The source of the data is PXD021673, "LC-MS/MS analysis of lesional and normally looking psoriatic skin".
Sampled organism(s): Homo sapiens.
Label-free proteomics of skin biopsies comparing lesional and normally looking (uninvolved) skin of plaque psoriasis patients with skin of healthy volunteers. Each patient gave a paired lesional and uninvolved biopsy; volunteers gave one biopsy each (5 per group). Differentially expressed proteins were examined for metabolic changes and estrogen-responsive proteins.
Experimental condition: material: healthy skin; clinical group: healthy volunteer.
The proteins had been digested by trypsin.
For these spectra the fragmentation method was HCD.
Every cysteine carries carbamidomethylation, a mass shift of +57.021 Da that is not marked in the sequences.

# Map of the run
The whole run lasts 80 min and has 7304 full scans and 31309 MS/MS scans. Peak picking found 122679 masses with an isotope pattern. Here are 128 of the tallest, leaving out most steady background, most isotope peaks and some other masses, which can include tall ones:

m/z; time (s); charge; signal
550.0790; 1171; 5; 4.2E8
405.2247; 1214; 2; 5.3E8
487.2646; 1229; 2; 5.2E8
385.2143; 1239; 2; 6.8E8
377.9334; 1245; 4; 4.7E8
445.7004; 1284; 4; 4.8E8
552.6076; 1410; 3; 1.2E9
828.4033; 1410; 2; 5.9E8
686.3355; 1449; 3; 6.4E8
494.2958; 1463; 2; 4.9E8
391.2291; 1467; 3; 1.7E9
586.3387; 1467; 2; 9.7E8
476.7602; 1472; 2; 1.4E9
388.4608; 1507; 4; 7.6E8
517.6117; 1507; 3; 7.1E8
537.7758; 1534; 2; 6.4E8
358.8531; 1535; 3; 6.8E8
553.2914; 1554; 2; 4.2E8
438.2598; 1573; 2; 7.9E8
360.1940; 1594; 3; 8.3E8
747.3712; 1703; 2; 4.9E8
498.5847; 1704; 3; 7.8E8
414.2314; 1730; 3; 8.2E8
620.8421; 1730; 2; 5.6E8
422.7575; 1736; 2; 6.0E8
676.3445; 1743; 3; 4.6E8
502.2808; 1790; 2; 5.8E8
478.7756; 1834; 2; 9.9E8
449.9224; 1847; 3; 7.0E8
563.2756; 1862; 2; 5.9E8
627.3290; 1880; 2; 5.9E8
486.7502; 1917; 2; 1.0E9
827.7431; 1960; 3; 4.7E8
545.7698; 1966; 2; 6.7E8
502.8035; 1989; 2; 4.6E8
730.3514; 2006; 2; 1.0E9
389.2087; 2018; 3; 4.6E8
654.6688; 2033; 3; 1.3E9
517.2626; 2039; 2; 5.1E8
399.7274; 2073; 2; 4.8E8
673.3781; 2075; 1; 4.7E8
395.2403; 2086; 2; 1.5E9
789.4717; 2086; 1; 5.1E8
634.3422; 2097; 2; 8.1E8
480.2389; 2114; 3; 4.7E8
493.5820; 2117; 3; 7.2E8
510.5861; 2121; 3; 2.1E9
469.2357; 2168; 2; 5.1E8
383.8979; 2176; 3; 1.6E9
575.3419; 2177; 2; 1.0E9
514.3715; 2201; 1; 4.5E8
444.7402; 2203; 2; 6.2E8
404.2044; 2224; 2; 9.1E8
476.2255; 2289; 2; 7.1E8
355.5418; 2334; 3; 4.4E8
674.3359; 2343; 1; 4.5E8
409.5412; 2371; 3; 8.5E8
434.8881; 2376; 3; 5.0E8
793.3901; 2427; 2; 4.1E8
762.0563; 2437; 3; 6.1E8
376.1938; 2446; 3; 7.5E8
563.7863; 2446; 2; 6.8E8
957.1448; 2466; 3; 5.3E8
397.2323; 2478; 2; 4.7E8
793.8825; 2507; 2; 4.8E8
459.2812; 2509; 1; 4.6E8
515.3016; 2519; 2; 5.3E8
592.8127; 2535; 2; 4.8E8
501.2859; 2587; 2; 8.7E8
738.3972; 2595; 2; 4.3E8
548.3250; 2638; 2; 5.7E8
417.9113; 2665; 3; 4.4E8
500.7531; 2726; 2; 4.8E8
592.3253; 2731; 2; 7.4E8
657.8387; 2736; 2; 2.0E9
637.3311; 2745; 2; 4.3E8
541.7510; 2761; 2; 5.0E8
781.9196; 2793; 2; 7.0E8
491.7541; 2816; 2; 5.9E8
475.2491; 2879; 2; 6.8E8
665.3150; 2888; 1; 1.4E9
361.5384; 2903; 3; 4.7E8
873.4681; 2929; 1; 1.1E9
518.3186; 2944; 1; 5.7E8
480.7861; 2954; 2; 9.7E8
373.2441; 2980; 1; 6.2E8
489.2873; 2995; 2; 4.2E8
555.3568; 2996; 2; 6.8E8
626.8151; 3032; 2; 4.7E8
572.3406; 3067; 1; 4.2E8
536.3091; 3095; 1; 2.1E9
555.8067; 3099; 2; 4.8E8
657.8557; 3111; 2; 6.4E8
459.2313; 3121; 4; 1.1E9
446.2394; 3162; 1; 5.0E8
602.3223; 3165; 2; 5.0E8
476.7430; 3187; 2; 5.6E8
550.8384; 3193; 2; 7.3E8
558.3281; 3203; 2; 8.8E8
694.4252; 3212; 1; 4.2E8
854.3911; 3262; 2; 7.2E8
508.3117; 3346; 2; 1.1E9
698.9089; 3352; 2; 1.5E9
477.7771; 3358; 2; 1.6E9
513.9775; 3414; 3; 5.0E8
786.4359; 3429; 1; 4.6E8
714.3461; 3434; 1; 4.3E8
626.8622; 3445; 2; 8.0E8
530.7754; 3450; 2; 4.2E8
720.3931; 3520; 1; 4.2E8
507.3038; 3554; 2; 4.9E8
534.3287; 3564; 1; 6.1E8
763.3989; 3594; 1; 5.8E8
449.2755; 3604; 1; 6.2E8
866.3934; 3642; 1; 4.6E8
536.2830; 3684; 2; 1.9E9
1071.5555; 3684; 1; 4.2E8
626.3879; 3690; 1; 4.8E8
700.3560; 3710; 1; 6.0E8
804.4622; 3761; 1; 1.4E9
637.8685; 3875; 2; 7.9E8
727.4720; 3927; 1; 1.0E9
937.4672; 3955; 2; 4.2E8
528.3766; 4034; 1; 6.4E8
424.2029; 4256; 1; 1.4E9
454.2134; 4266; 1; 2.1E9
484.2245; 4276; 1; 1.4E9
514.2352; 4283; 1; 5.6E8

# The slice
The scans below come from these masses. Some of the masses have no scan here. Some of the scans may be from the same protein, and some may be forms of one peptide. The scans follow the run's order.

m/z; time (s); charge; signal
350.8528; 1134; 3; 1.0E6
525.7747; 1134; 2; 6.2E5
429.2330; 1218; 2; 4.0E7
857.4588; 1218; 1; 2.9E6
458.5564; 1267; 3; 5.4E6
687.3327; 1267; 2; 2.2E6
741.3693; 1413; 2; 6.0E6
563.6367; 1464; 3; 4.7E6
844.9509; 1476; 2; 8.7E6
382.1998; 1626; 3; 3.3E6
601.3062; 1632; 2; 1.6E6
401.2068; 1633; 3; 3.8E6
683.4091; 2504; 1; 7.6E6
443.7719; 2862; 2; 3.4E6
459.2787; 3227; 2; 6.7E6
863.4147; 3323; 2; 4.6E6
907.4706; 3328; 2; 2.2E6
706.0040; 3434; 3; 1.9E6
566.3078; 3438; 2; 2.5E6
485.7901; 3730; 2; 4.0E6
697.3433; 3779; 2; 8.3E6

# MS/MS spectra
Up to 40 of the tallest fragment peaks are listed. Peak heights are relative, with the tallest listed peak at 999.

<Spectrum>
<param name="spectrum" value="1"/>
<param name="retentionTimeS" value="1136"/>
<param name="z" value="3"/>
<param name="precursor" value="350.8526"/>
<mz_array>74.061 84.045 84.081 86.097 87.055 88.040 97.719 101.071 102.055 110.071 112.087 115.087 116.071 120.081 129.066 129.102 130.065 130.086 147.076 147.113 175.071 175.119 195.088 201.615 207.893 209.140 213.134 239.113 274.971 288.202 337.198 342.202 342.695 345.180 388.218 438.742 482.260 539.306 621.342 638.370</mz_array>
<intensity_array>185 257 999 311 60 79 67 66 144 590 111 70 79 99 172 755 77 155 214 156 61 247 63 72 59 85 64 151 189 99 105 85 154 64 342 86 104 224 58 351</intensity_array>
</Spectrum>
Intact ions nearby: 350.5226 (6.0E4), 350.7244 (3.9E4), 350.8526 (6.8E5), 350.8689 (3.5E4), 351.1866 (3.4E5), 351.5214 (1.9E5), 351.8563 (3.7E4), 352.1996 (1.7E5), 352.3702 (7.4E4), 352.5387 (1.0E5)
Annotation:
110.07  imm H
638.37  y5
388.22  y6²⁺
86.10  imm L/I
175.12  y1
539.31  y4
147.08  a2
74.06  imm T
112.09  imm R-NH3
482.26  y8²⁺
288.20  y2
438.74  y7²⁺
213.13  y3²⁺
345.18  p-NH3³⁺
175.07  b2
87.06  imm N
621.34  y5-NH3
ID: SSTHVNHLR [99%]
Protein: Endophilin-B2 (SH3GLB2, Q9NR46)

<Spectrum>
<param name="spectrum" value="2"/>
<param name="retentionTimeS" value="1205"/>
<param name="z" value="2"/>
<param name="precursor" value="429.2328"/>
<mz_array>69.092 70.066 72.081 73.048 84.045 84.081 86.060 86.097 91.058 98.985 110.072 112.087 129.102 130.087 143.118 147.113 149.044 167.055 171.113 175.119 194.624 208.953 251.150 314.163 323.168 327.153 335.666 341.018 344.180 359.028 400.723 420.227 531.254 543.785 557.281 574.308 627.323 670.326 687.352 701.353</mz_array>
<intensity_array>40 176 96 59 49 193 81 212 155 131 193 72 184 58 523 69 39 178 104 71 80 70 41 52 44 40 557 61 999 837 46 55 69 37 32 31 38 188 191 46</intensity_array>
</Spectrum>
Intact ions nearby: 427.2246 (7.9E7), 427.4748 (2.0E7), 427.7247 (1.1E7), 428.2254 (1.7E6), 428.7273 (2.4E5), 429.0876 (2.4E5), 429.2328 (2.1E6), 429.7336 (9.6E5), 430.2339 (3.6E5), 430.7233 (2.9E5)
Annotation:
344.18  y6²⁺
335.67  y6-NH3²⁺
143.12  a2
86.10  imm L/I
687.35  y6
670.33  y6-NH3
70.07  imm P
171.11  b2
112.09  imm R-NH3
175.12  y1
420.23  p-H2O²⁺
84.05  imm E-H2O
400.72  y7²⁺
323.17  b4-H2O
557.28  y5-NH3
574.31  y5
ID: GLP(ox)GERGR [90%]
Protein: Collagen alpha-1(I) chain (COL1A1, P02452) (or a close relative)

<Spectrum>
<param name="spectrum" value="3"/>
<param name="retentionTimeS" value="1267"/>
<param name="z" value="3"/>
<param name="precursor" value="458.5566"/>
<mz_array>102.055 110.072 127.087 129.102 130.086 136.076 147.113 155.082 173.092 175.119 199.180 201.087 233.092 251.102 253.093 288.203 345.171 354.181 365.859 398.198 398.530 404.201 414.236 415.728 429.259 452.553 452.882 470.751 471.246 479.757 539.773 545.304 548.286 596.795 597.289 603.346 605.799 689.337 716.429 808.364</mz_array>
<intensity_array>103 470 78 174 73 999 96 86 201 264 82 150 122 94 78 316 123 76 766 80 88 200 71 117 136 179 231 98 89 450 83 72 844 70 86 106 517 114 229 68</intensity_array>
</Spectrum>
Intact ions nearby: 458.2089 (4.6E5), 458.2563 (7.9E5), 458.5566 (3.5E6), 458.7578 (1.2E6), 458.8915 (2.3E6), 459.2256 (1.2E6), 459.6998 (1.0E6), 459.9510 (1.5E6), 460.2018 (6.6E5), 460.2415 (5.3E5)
Annotation:
136.08  imm Y
548.29  y8²⁺
365.86  y8³⁺
605.80  y9²⁺
110.07  imm H
479.76  y7²⁺
288.20  y2
175.12  y1
452.88  p-NH3³⁺
404.20  y9³⁺
452.55  p-H2O³⁺
415.73  y6²⁺
102.06  imm E
470.75  y7-H2O²⁺
251.10  a2
471.25  y7-NH3²⁺
597.29  y9-NH3²⁺
539.77  y8-NH3²⁺
253.09  DH internal
545.30  y4
596.80  y9-H2O²⁺
ID: YDHQREQELR [99%]
Protein: Calponin-1 (CNN1, P51911)

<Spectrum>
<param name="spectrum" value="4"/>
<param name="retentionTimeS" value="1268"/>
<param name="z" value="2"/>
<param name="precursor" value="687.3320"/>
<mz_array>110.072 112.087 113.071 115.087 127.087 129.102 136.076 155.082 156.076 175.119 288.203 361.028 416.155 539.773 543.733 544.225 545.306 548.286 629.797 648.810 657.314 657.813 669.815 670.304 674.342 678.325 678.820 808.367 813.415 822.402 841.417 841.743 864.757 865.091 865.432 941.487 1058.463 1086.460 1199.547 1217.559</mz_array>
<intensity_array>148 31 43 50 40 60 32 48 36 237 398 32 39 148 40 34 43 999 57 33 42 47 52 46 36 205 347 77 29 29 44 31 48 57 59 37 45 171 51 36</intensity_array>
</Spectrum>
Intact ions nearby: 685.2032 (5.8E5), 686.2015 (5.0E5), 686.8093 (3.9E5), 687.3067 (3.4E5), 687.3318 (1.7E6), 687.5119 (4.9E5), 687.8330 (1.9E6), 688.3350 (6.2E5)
Same neutral mass as scan 3, in a different charge state and at about the same time. Recurring here: that scan's y1, y2, y4 and y8²⁺.
Annotation:
548.29  y8²⁺
288.20  y2
678.82  p-NH3²⁺
175.12  y1
678.33  p-H2O²⁺
1086.46  b8
539.77  y8-NH3²⁺
110.07  imm H
1199.55  b9
1058.46  a8
545.31  y4
657.31  y5-NH3
543.73  b8²⁺
416.16  b3
941.49  y7-NH3
674.34  y5
136.08  imm Y
112.09  imm R-NH3
813.42  y6-NH3
ID: YDHQREQELR [99%]
Protein: Calponin-1 (CNN1, P51911)

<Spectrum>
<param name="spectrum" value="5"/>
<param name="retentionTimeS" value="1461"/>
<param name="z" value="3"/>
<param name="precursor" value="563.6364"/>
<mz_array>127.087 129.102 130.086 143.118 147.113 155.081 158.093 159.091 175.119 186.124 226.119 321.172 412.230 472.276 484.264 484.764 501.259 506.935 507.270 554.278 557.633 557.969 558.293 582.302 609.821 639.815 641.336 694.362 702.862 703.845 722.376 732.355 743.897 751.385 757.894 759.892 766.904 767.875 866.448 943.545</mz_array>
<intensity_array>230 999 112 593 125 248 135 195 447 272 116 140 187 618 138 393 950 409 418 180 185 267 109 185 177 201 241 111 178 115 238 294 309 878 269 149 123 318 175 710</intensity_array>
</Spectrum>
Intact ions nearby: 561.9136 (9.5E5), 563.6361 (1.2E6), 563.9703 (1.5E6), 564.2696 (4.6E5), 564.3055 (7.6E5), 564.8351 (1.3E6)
Annotation:
751.39  y16-NH3²⁺
143.12  a2
175.12  y1
507.27  y16³⁺ 13C
506.94  y16³⁺
757.89  b17²⁺
557.97  p-H2O³⁺ 13C
641.34  y7
722.38  b16²⁺
412.23  b8²⁺
557.63  p-H2O³⁺
702.86  y15-NH3²⁺
609.82  b13²⁺
866.45  y10
759.89  y16²⁺
321.17  y7²⁺
158.09  y1-NH3
226.12  PGA internal
ID: GLPGERGRPGAP(ox)GPAGAR [40%]
Protein: Collagen alpha-1(I) chain (COL1A1, P02452), if the peptide is right

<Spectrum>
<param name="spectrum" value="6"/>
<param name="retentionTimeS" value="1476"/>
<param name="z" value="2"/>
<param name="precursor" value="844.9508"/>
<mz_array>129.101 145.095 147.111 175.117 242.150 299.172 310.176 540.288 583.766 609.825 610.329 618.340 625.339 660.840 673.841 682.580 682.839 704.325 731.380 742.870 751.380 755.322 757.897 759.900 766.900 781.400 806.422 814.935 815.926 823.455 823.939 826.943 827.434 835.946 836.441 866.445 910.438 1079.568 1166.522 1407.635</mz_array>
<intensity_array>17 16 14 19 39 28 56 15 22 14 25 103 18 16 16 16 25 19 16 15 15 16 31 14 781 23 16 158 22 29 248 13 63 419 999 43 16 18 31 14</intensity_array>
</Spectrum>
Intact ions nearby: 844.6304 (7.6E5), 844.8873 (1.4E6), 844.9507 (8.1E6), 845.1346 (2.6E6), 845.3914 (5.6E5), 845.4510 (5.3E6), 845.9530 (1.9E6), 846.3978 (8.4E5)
Annotation:
836.44  p-NH3²⁺
835.95  p-H2O²⁺
618.34  y13²⁺
866.45  y10
757.90  b17²⁺
823.46  b8
610.33  b6
175.12  y1
1079.57  y12
625.34  y7
806.42  b8-NH3
540.29  y12²⁺
751.38  y16-NH3²⁺
759.90  y16²⁺
609.83  b13²⁺
ID: GLPGERGRP(ox)GAPGPAGAR [35%]
Protein: Collagen alpha-1(I) chain (COL1A1, P02452), if the peptide is right

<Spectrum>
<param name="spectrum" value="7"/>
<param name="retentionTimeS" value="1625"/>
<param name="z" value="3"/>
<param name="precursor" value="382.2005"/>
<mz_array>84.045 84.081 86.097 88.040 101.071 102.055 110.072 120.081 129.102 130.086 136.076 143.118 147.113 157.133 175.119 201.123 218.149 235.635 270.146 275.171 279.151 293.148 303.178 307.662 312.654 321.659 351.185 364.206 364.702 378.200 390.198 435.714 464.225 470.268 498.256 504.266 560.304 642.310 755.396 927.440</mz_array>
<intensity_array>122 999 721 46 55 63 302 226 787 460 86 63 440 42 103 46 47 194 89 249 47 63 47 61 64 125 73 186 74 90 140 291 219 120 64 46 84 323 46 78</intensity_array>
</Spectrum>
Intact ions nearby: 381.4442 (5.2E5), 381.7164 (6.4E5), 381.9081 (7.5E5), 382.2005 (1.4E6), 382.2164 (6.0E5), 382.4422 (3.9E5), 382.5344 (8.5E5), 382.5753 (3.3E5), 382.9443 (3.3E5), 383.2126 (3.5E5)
Annotation:
84.08  imm K-NH3
129.10  y1-H2O
86.10  imm L/I
130.09  y1-NH3
147.11  y1
642.31  b6
110.07  imm H
435.71  b8²⁺
275.17  y3
120.08  imm F
464.23  b9²⁺
390.20  y4
321.66  b6²⁺
378.20  b7²⁺
560.30  y6
927.44  b9
351.19  b3
498.26  b4
312.65  b6-H2O²⁺
293.15  b5²⁺
218.15  y2
504.27  y10²⁺
755.40  b7
201.12  y2-NH3
88.04  imm D
ID: HRGFSGLDGAK [99%]
Protein: Collagen alpha-1(I) chain (COL1A1, P02452)

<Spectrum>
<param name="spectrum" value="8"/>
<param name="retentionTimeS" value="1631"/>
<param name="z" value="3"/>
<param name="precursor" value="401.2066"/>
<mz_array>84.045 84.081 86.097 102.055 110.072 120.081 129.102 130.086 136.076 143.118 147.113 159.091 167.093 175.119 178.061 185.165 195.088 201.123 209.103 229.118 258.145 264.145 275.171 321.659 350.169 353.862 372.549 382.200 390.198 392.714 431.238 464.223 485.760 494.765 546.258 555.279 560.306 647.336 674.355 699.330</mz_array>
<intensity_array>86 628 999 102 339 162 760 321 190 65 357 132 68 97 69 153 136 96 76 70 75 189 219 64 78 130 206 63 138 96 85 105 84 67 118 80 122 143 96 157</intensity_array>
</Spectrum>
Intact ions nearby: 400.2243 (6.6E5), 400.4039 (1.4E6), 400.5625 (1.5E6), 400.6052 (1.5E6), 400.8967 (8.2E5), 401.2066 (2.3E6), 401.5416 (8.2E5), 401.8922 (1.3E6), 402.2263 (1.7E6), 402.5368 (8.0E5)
Relative to scan 7, the neutral mass is about 57.02 Da heavier. Recurring here: that scan's y1, y3, y4 and y6. Moved by the same mass, divided by the ion's charge: that scan's b4 to 555.28 (b5 here), b5²⁺ to 321.66 (b6²⁺ here), b6 to 699.33 (b7 here), b6²⁺ to 350.17 (b7²⁺ here), b8²⁺ to 464.22 (b9²⁺ here).
Annotation:
86.10  imm L/I
129.10  y1-H2O
84.08  imm K-NH3
147.11  y1
110.07  imm H
130.09  y1-NH3
275.17  y3
120.08  imm F
699.33  b7
647.34  y7
390.20  y4
195.09  b2
560.31  y6
464.22  b9²⁺
201.12  y2-NH3
555.28  b5
350.17  b7²⁺
258.15  y3-NH3
229.12  LD internal
167.09  a2
321.66  b6²⁺
382.20  y11³⁺
ID: GHRGFSGLDGAK [99%]
Protein: Collagen alpha-1(I) chain (COL1A1, P02452)

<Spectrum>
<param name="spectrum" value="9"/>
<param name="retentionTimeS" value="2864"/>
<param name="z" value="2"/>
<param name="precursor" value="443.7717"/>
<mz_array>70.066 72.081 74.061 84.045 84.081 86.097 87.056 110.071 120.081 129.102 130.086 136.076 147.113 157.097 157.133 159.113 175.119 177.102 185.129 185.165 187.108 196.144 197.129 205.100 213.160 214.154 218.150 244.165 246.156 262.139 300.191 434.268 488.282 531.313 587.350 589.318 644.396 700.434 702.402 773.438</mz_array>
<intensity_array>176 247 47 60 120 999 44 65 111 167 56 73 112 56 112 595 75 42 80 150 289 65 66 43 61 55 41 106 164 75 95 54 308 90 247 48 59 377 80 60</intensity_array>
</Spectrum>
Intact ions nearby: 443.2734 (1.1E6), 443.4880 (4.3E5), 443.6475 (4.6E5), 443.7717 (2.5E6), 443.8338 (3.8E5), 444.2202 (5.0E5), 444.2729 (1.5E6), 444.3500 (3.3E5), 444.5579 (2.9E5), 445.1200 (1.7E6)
Annotation:
86.10  imm L/I
159.11  a2
700.43  y6
488.28  y4
187.11  b2
72.08  imm V
587.35  y5
246.16  y2
185.17  VL-CO internal
300.19  b3
175.12  y1
213.16  VL internal
84.05  imm E-H2O
ID: SVLVLEAR [98%]
Protein: Amine oxidase [flavin-containing] A (MAOA, P21397)

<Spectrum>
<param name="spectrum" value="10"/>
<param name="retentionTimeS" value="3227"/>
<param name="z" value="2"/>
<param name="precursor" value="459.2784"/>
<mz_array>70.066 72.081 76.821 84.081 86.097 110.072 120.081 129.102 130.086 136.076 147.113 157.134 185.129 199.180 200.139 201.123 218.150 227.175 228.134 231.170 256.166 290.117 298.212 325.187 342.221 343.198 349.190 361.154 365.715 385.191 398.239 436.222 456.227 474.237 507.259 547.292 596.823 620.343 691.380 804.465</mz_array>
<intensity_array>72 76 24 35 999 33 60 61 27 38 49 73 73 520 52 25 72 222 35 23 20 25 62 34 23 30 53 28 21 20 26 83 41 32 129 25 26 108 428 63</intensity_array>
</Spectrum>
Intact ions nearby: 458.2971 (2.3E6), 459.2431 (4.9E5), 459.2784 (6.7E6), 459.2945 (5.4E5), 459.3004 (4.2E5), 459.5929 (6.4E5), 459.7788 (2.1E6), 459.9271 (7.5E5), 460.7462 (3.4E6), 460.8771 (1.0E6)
Annotation:
86.10  imm L/I
199.18  a2
691.38  y7
227.18  b2
507.26  y5
620.34  y6
436.22  y4
185.13  LA internal
157.13  LA-CO internal
218.15  y2
804.47  y8
298.21  b3
129.10  y1-H2O
349.19  y3
200.14  y2-H2O
147.11  y1
84.08  imm K-NH3
343.20  ALAS internal
361.15  ASMA internal
130.09  y1-NH3
201.12  y2-NH3
290.12  ASM internal
256.17  ALA internal
ID: LLALASMAK [99%]
Protein: Calponin-1 (CNN1, P51911)

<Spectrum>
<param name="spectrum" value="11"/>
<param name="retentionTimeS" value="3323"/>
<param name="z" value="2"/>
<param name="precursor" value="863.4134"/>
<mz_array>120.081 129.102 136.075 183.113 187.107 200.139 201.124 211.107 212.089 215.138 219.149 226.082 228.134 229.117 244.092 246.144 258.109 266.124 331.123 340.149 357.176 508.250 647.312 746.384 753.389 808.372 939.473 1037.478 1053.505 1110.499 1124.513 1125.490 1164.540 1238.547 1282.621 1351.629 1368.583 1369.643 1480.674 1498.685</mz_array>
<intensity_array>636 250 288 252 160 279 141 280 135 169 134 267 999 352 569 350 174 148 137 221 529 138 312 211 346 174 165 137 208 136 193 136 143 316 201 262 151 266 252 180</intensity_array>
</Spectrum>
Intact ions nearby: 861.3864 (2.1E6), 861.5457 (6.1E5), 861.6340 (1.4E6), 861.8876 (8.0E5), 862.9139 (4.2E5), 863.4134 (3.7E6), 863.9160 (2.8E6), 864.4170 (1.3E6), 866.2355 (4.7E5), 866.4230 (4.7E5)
Annotation:
228.13  b2
244.09  NE internal
357.18  b3
229.12  y2-NH3
246.14  y2
753.39  y6
1238.55  b10
211.11  b2-NH3
200.14  a2
226.08  NE-H2O internal
1369.64  y11
1351.63  b11
1480.67  b12
340.15  b3-NH3
1053.51  y8
1282.62  y10
1498.69  y12
939.47  y7
266.12  HQ internal
1164.54  y9-NH3
508.25  HQLE internal
331.12  NES internal
1110.50  b9
ID: INESTQNWHQLENI [99%]
Protein: Calponin-1 (CNN1, P51911)

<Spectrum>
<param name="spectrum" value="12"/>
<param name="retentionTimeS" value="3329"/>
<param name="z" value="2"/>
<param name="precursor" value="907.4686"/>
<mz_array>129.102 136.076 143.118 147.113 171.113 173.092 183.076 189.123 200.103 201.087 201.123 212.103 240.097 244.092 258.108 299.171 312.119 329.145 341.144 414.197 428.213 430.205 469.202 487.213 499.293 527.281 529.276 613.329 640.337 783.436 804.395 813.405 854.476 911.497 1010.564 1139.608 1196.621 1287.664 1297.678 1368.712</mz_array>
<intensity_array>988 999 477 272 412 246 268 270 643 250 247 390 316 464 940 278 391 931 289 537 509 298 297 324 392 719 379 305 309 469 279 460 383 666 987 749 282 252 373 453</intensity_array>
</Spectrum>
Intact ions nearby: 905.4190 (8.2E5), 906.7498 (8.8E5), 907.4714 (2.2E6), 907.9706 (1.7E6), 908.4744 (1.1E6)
Annotation:
1010.56  b9
258.11  QE internal
329.15  AQE internal
1139.61  b10
527.28  b5
911.50  b8
200.10  AQ internal
414.20  b4
428.21  y4-H2O
143.12  a2
783.44  b7
244.09  QD internal
813.41  b15²⁺
1368.71  b13
171.11  b2
1297.68  b12
240.10  QE-H2O internal
640.34  b12-H2O²⁺
1196.62  b11
804.40  b15-H2O²⁺
299.17  b3
189.12  y2
183.08  EA-H2O internal
1287.66  y12
201.09  EA internal
173.09  TA internal
ID: GLQDLKQQVEGTAQEAV [99%]
Protein: Adipogenesis regulatory factor (ADIRF, Q15847)

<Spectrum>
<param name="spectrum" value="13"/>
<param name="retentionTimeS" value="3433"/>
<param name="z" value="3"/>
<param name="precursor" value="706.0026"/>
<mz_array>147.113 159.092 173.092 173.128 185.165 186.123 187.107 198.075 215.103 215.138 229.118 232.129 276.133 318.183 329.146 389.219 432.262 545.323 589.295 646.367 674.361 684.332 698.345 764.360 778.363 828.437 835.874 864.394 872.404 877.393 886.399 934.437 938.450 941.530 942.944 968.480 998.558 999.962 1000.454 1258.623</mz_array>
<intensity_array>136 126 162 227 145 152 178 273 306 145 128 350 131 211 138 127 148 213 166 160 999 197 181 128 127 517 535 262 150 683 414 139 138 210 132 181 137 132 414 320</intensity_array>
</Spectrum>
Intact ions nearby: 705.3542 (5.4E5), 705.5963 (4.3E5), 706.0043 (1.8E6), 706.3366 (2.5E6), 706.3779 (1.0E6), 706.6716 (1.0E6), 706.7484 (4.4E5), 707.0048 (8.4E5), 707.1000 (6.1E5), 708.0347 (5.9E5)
Annotation:
674.36  b5
877.39  b15-H2O²⁺
835.87  b14²⁺
828.44  b7
886.40  b15²⁺
232.13  y2
1258.62  b11
215.10  y2-NH3
545.32  b4
941.53  b8
698.35  b12²⁺
646.37  a5
215.14  TL internal
934.44  b16-NH3²⁺
942.94  b16²⁺
999.96  b17²⁺
778.36  b13²⁺
389.22  QIF internal
ID: RQIFEPGLGMEHCDTLNV [99%]
Protein: Calponin-1 (CNN1, P51911)

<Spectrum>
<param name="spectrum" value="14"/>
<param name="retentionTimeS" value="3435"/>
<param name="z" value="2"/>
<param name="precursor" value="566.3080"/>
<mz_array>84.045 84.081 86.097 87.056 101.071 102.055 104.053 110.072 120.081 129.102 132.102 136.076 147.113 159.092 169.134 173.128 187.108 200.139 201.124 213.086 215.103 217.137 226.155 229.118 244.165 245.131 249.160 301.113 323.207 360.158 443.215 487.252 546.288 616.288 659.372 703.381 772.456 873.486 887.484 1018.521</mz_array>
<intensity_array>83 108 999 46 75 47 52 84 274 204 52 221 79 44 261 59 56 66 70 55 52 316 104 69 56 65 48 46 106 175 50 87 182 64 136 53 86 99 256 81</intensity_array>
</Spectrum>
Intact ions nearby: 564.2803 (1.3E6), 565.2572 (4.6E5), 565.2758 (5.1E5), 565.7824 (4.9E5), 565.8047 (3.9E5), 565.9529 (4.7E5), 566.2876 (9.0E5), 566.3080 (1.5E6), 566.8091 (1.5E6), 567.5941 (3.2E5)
Annotation:
86.10  imm L/I
217.14  a2
887.48  y8
129.10  y1-H2O
546.29  y5
360.16  b3
659.37  y6
84.08  imm K-NH3
772.46  y7
84.05  imm Q-NH3
1018.52  y9
147.11  y1
101.07  imm Q
201.12  DL-CO internal
229.12  DL internal
245.13  b2
104.05  imm M
301.11  GDQ internal
ID: IMDLLGDQVK [99%]
Protein: Amine oxidase [flavin-containing] A (MAOA, P21397)

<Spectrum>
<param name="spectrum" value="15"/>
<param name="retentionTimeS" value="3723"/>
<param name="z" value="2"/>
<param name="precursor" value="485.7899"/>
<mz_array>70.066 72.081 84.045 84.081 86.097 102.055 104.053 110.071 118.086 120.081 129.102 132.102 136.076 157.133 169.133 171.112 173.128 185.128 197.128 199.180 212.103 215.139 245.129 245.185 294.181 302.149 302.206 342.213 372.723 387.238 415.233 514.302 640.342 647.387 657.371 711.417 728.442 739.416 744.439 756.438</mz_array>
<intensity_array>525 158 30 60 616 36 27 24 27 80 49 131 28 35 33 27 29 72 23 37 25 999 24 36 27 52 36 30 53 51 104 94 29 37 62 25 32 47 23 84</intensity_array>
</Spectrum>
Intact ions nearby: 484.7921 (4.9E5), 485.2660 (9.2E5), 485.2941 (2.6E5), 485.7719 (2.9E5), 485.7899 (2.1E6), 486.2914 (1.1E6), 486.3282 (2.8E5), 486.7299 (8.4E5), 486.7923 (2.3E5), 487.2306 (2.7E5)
Annotation: nothing assigned
ID: none found

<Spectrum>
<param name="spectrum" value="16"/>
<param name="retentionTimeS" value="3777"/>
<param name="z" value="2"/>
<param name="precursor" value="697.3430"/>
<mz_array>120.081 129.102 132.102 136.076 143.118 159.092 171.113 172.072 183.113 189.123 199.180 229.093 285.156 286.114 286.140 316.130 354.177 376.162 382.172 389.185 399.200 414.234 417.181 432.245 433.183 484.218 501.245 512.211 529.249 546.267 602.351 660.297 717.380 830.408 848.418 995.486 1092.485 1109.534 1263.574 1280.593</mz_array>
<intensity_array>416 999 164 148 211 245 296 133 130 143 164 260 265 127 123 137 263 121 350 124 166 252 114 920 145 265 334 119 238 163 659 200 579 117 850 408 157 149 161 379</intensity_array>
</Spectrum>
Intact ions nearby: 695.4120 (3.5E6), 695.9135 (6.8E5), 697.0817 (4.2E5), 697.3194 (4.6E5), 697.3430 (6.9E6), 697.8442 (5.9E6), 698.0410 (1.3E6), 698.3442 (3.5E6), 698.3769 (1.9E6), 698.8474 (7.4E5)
Annotation:
432.25  y4
848.42  y8
602.35  y6
717.38  y7
120.08  imm F
995.49  y9
1280.59  y12
382.17  b4-NH3
171.11  b2
285.16  b3
229.09  NN internal
414.23  y4-H2O
143.12  a2
399.20  b4
132.10  y1
546.27  b5
1263.57  y12-NH3
1109.53  y10
433.18  GNNF internal
189.12  y2
172.07  GN internal
286.11  GNN internal
286.14  y3-H2O
376.16  NNF internal
830.41  y8-H2O
417.18  MDGL internal
ID: IGNNFMDGLKDGI [99%]
Protein: Calponin-1 (CNN1, P51911)

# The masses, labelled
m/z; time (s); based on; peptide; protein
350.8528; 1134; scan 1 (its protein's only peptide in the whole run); SSTHVNHLR; SH3GLB2 (rests on one peptide)
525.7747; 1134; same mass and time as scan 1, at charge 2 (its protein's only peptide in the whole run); SSTHVNHLR; SH3GLB2 (rests on one peptide)
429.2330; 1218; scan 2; GLP(ox)GERGR; COL1A1 (or a close relative)
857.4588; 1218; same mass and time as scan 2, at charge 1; GLP(ox)GERGR; COL1A1 (or a close relative)
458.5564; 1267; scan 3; YDHQREQELR; CNN1
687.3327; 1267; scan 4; YDHQREQELR; CNN1
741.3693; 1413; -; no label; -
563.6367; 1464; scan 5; GLPGERGRPGAP(ox)GPAGAR (only a guess); COL1A1, if the peptide is right
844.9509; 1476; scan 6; GLPGERGRP(ox)GAPGPAGAR (only a guess); COL1A1, if the peptide is right
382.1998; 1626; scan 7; HRGFSGLDGAK; COL1A1
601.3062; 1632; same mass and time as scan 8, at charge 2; GHRGFSGLDGAK; COL1A1
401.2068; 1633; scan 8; GHRGFSGLDGAK; COL1A1
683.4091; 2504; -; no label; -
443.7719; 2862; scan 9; SVLVLEAR; MAOA
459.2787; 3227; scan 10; LLALASMAK; CNN1
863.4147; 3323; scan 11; INESTQNWHQLENI; CNN1
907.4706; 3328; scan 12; GLQDLKQQVEGTAQEAV; ADIRF
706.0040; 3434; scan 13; RQIFEPGLGMEHCDTLNV; CNN1
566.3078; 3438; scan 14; IMDLLGDQVK; MAOA
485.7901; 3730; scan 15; no label; -
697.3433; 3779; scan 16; IGNNFMDGLKDGI; CNN1

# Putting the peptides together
- Scans 2, 7 and 8: 3 peptides of Collagen alpha-1(I) chain (COL1A1, P02452). These scans cover residues 266-277 and 305-312 of its 1464 residues. 1 of the peptides could also come from a close relative. Scans 5 and 6 may belong here too.
- Scans 3, 4, 10, 11, 13 and 16: 5 peptides of Calponin-1 (CNN1, P51911). These scans cover residues 26-35, 46-58, 75-88, 124-132 and 226-243 of its 297 residues.
- Scans 9 and 14: 2 peptides of Amine oxidase [flavin-containing] A (MAOA, P21397). These scans cover residues 38-45 and 230-239 of its 527 residues.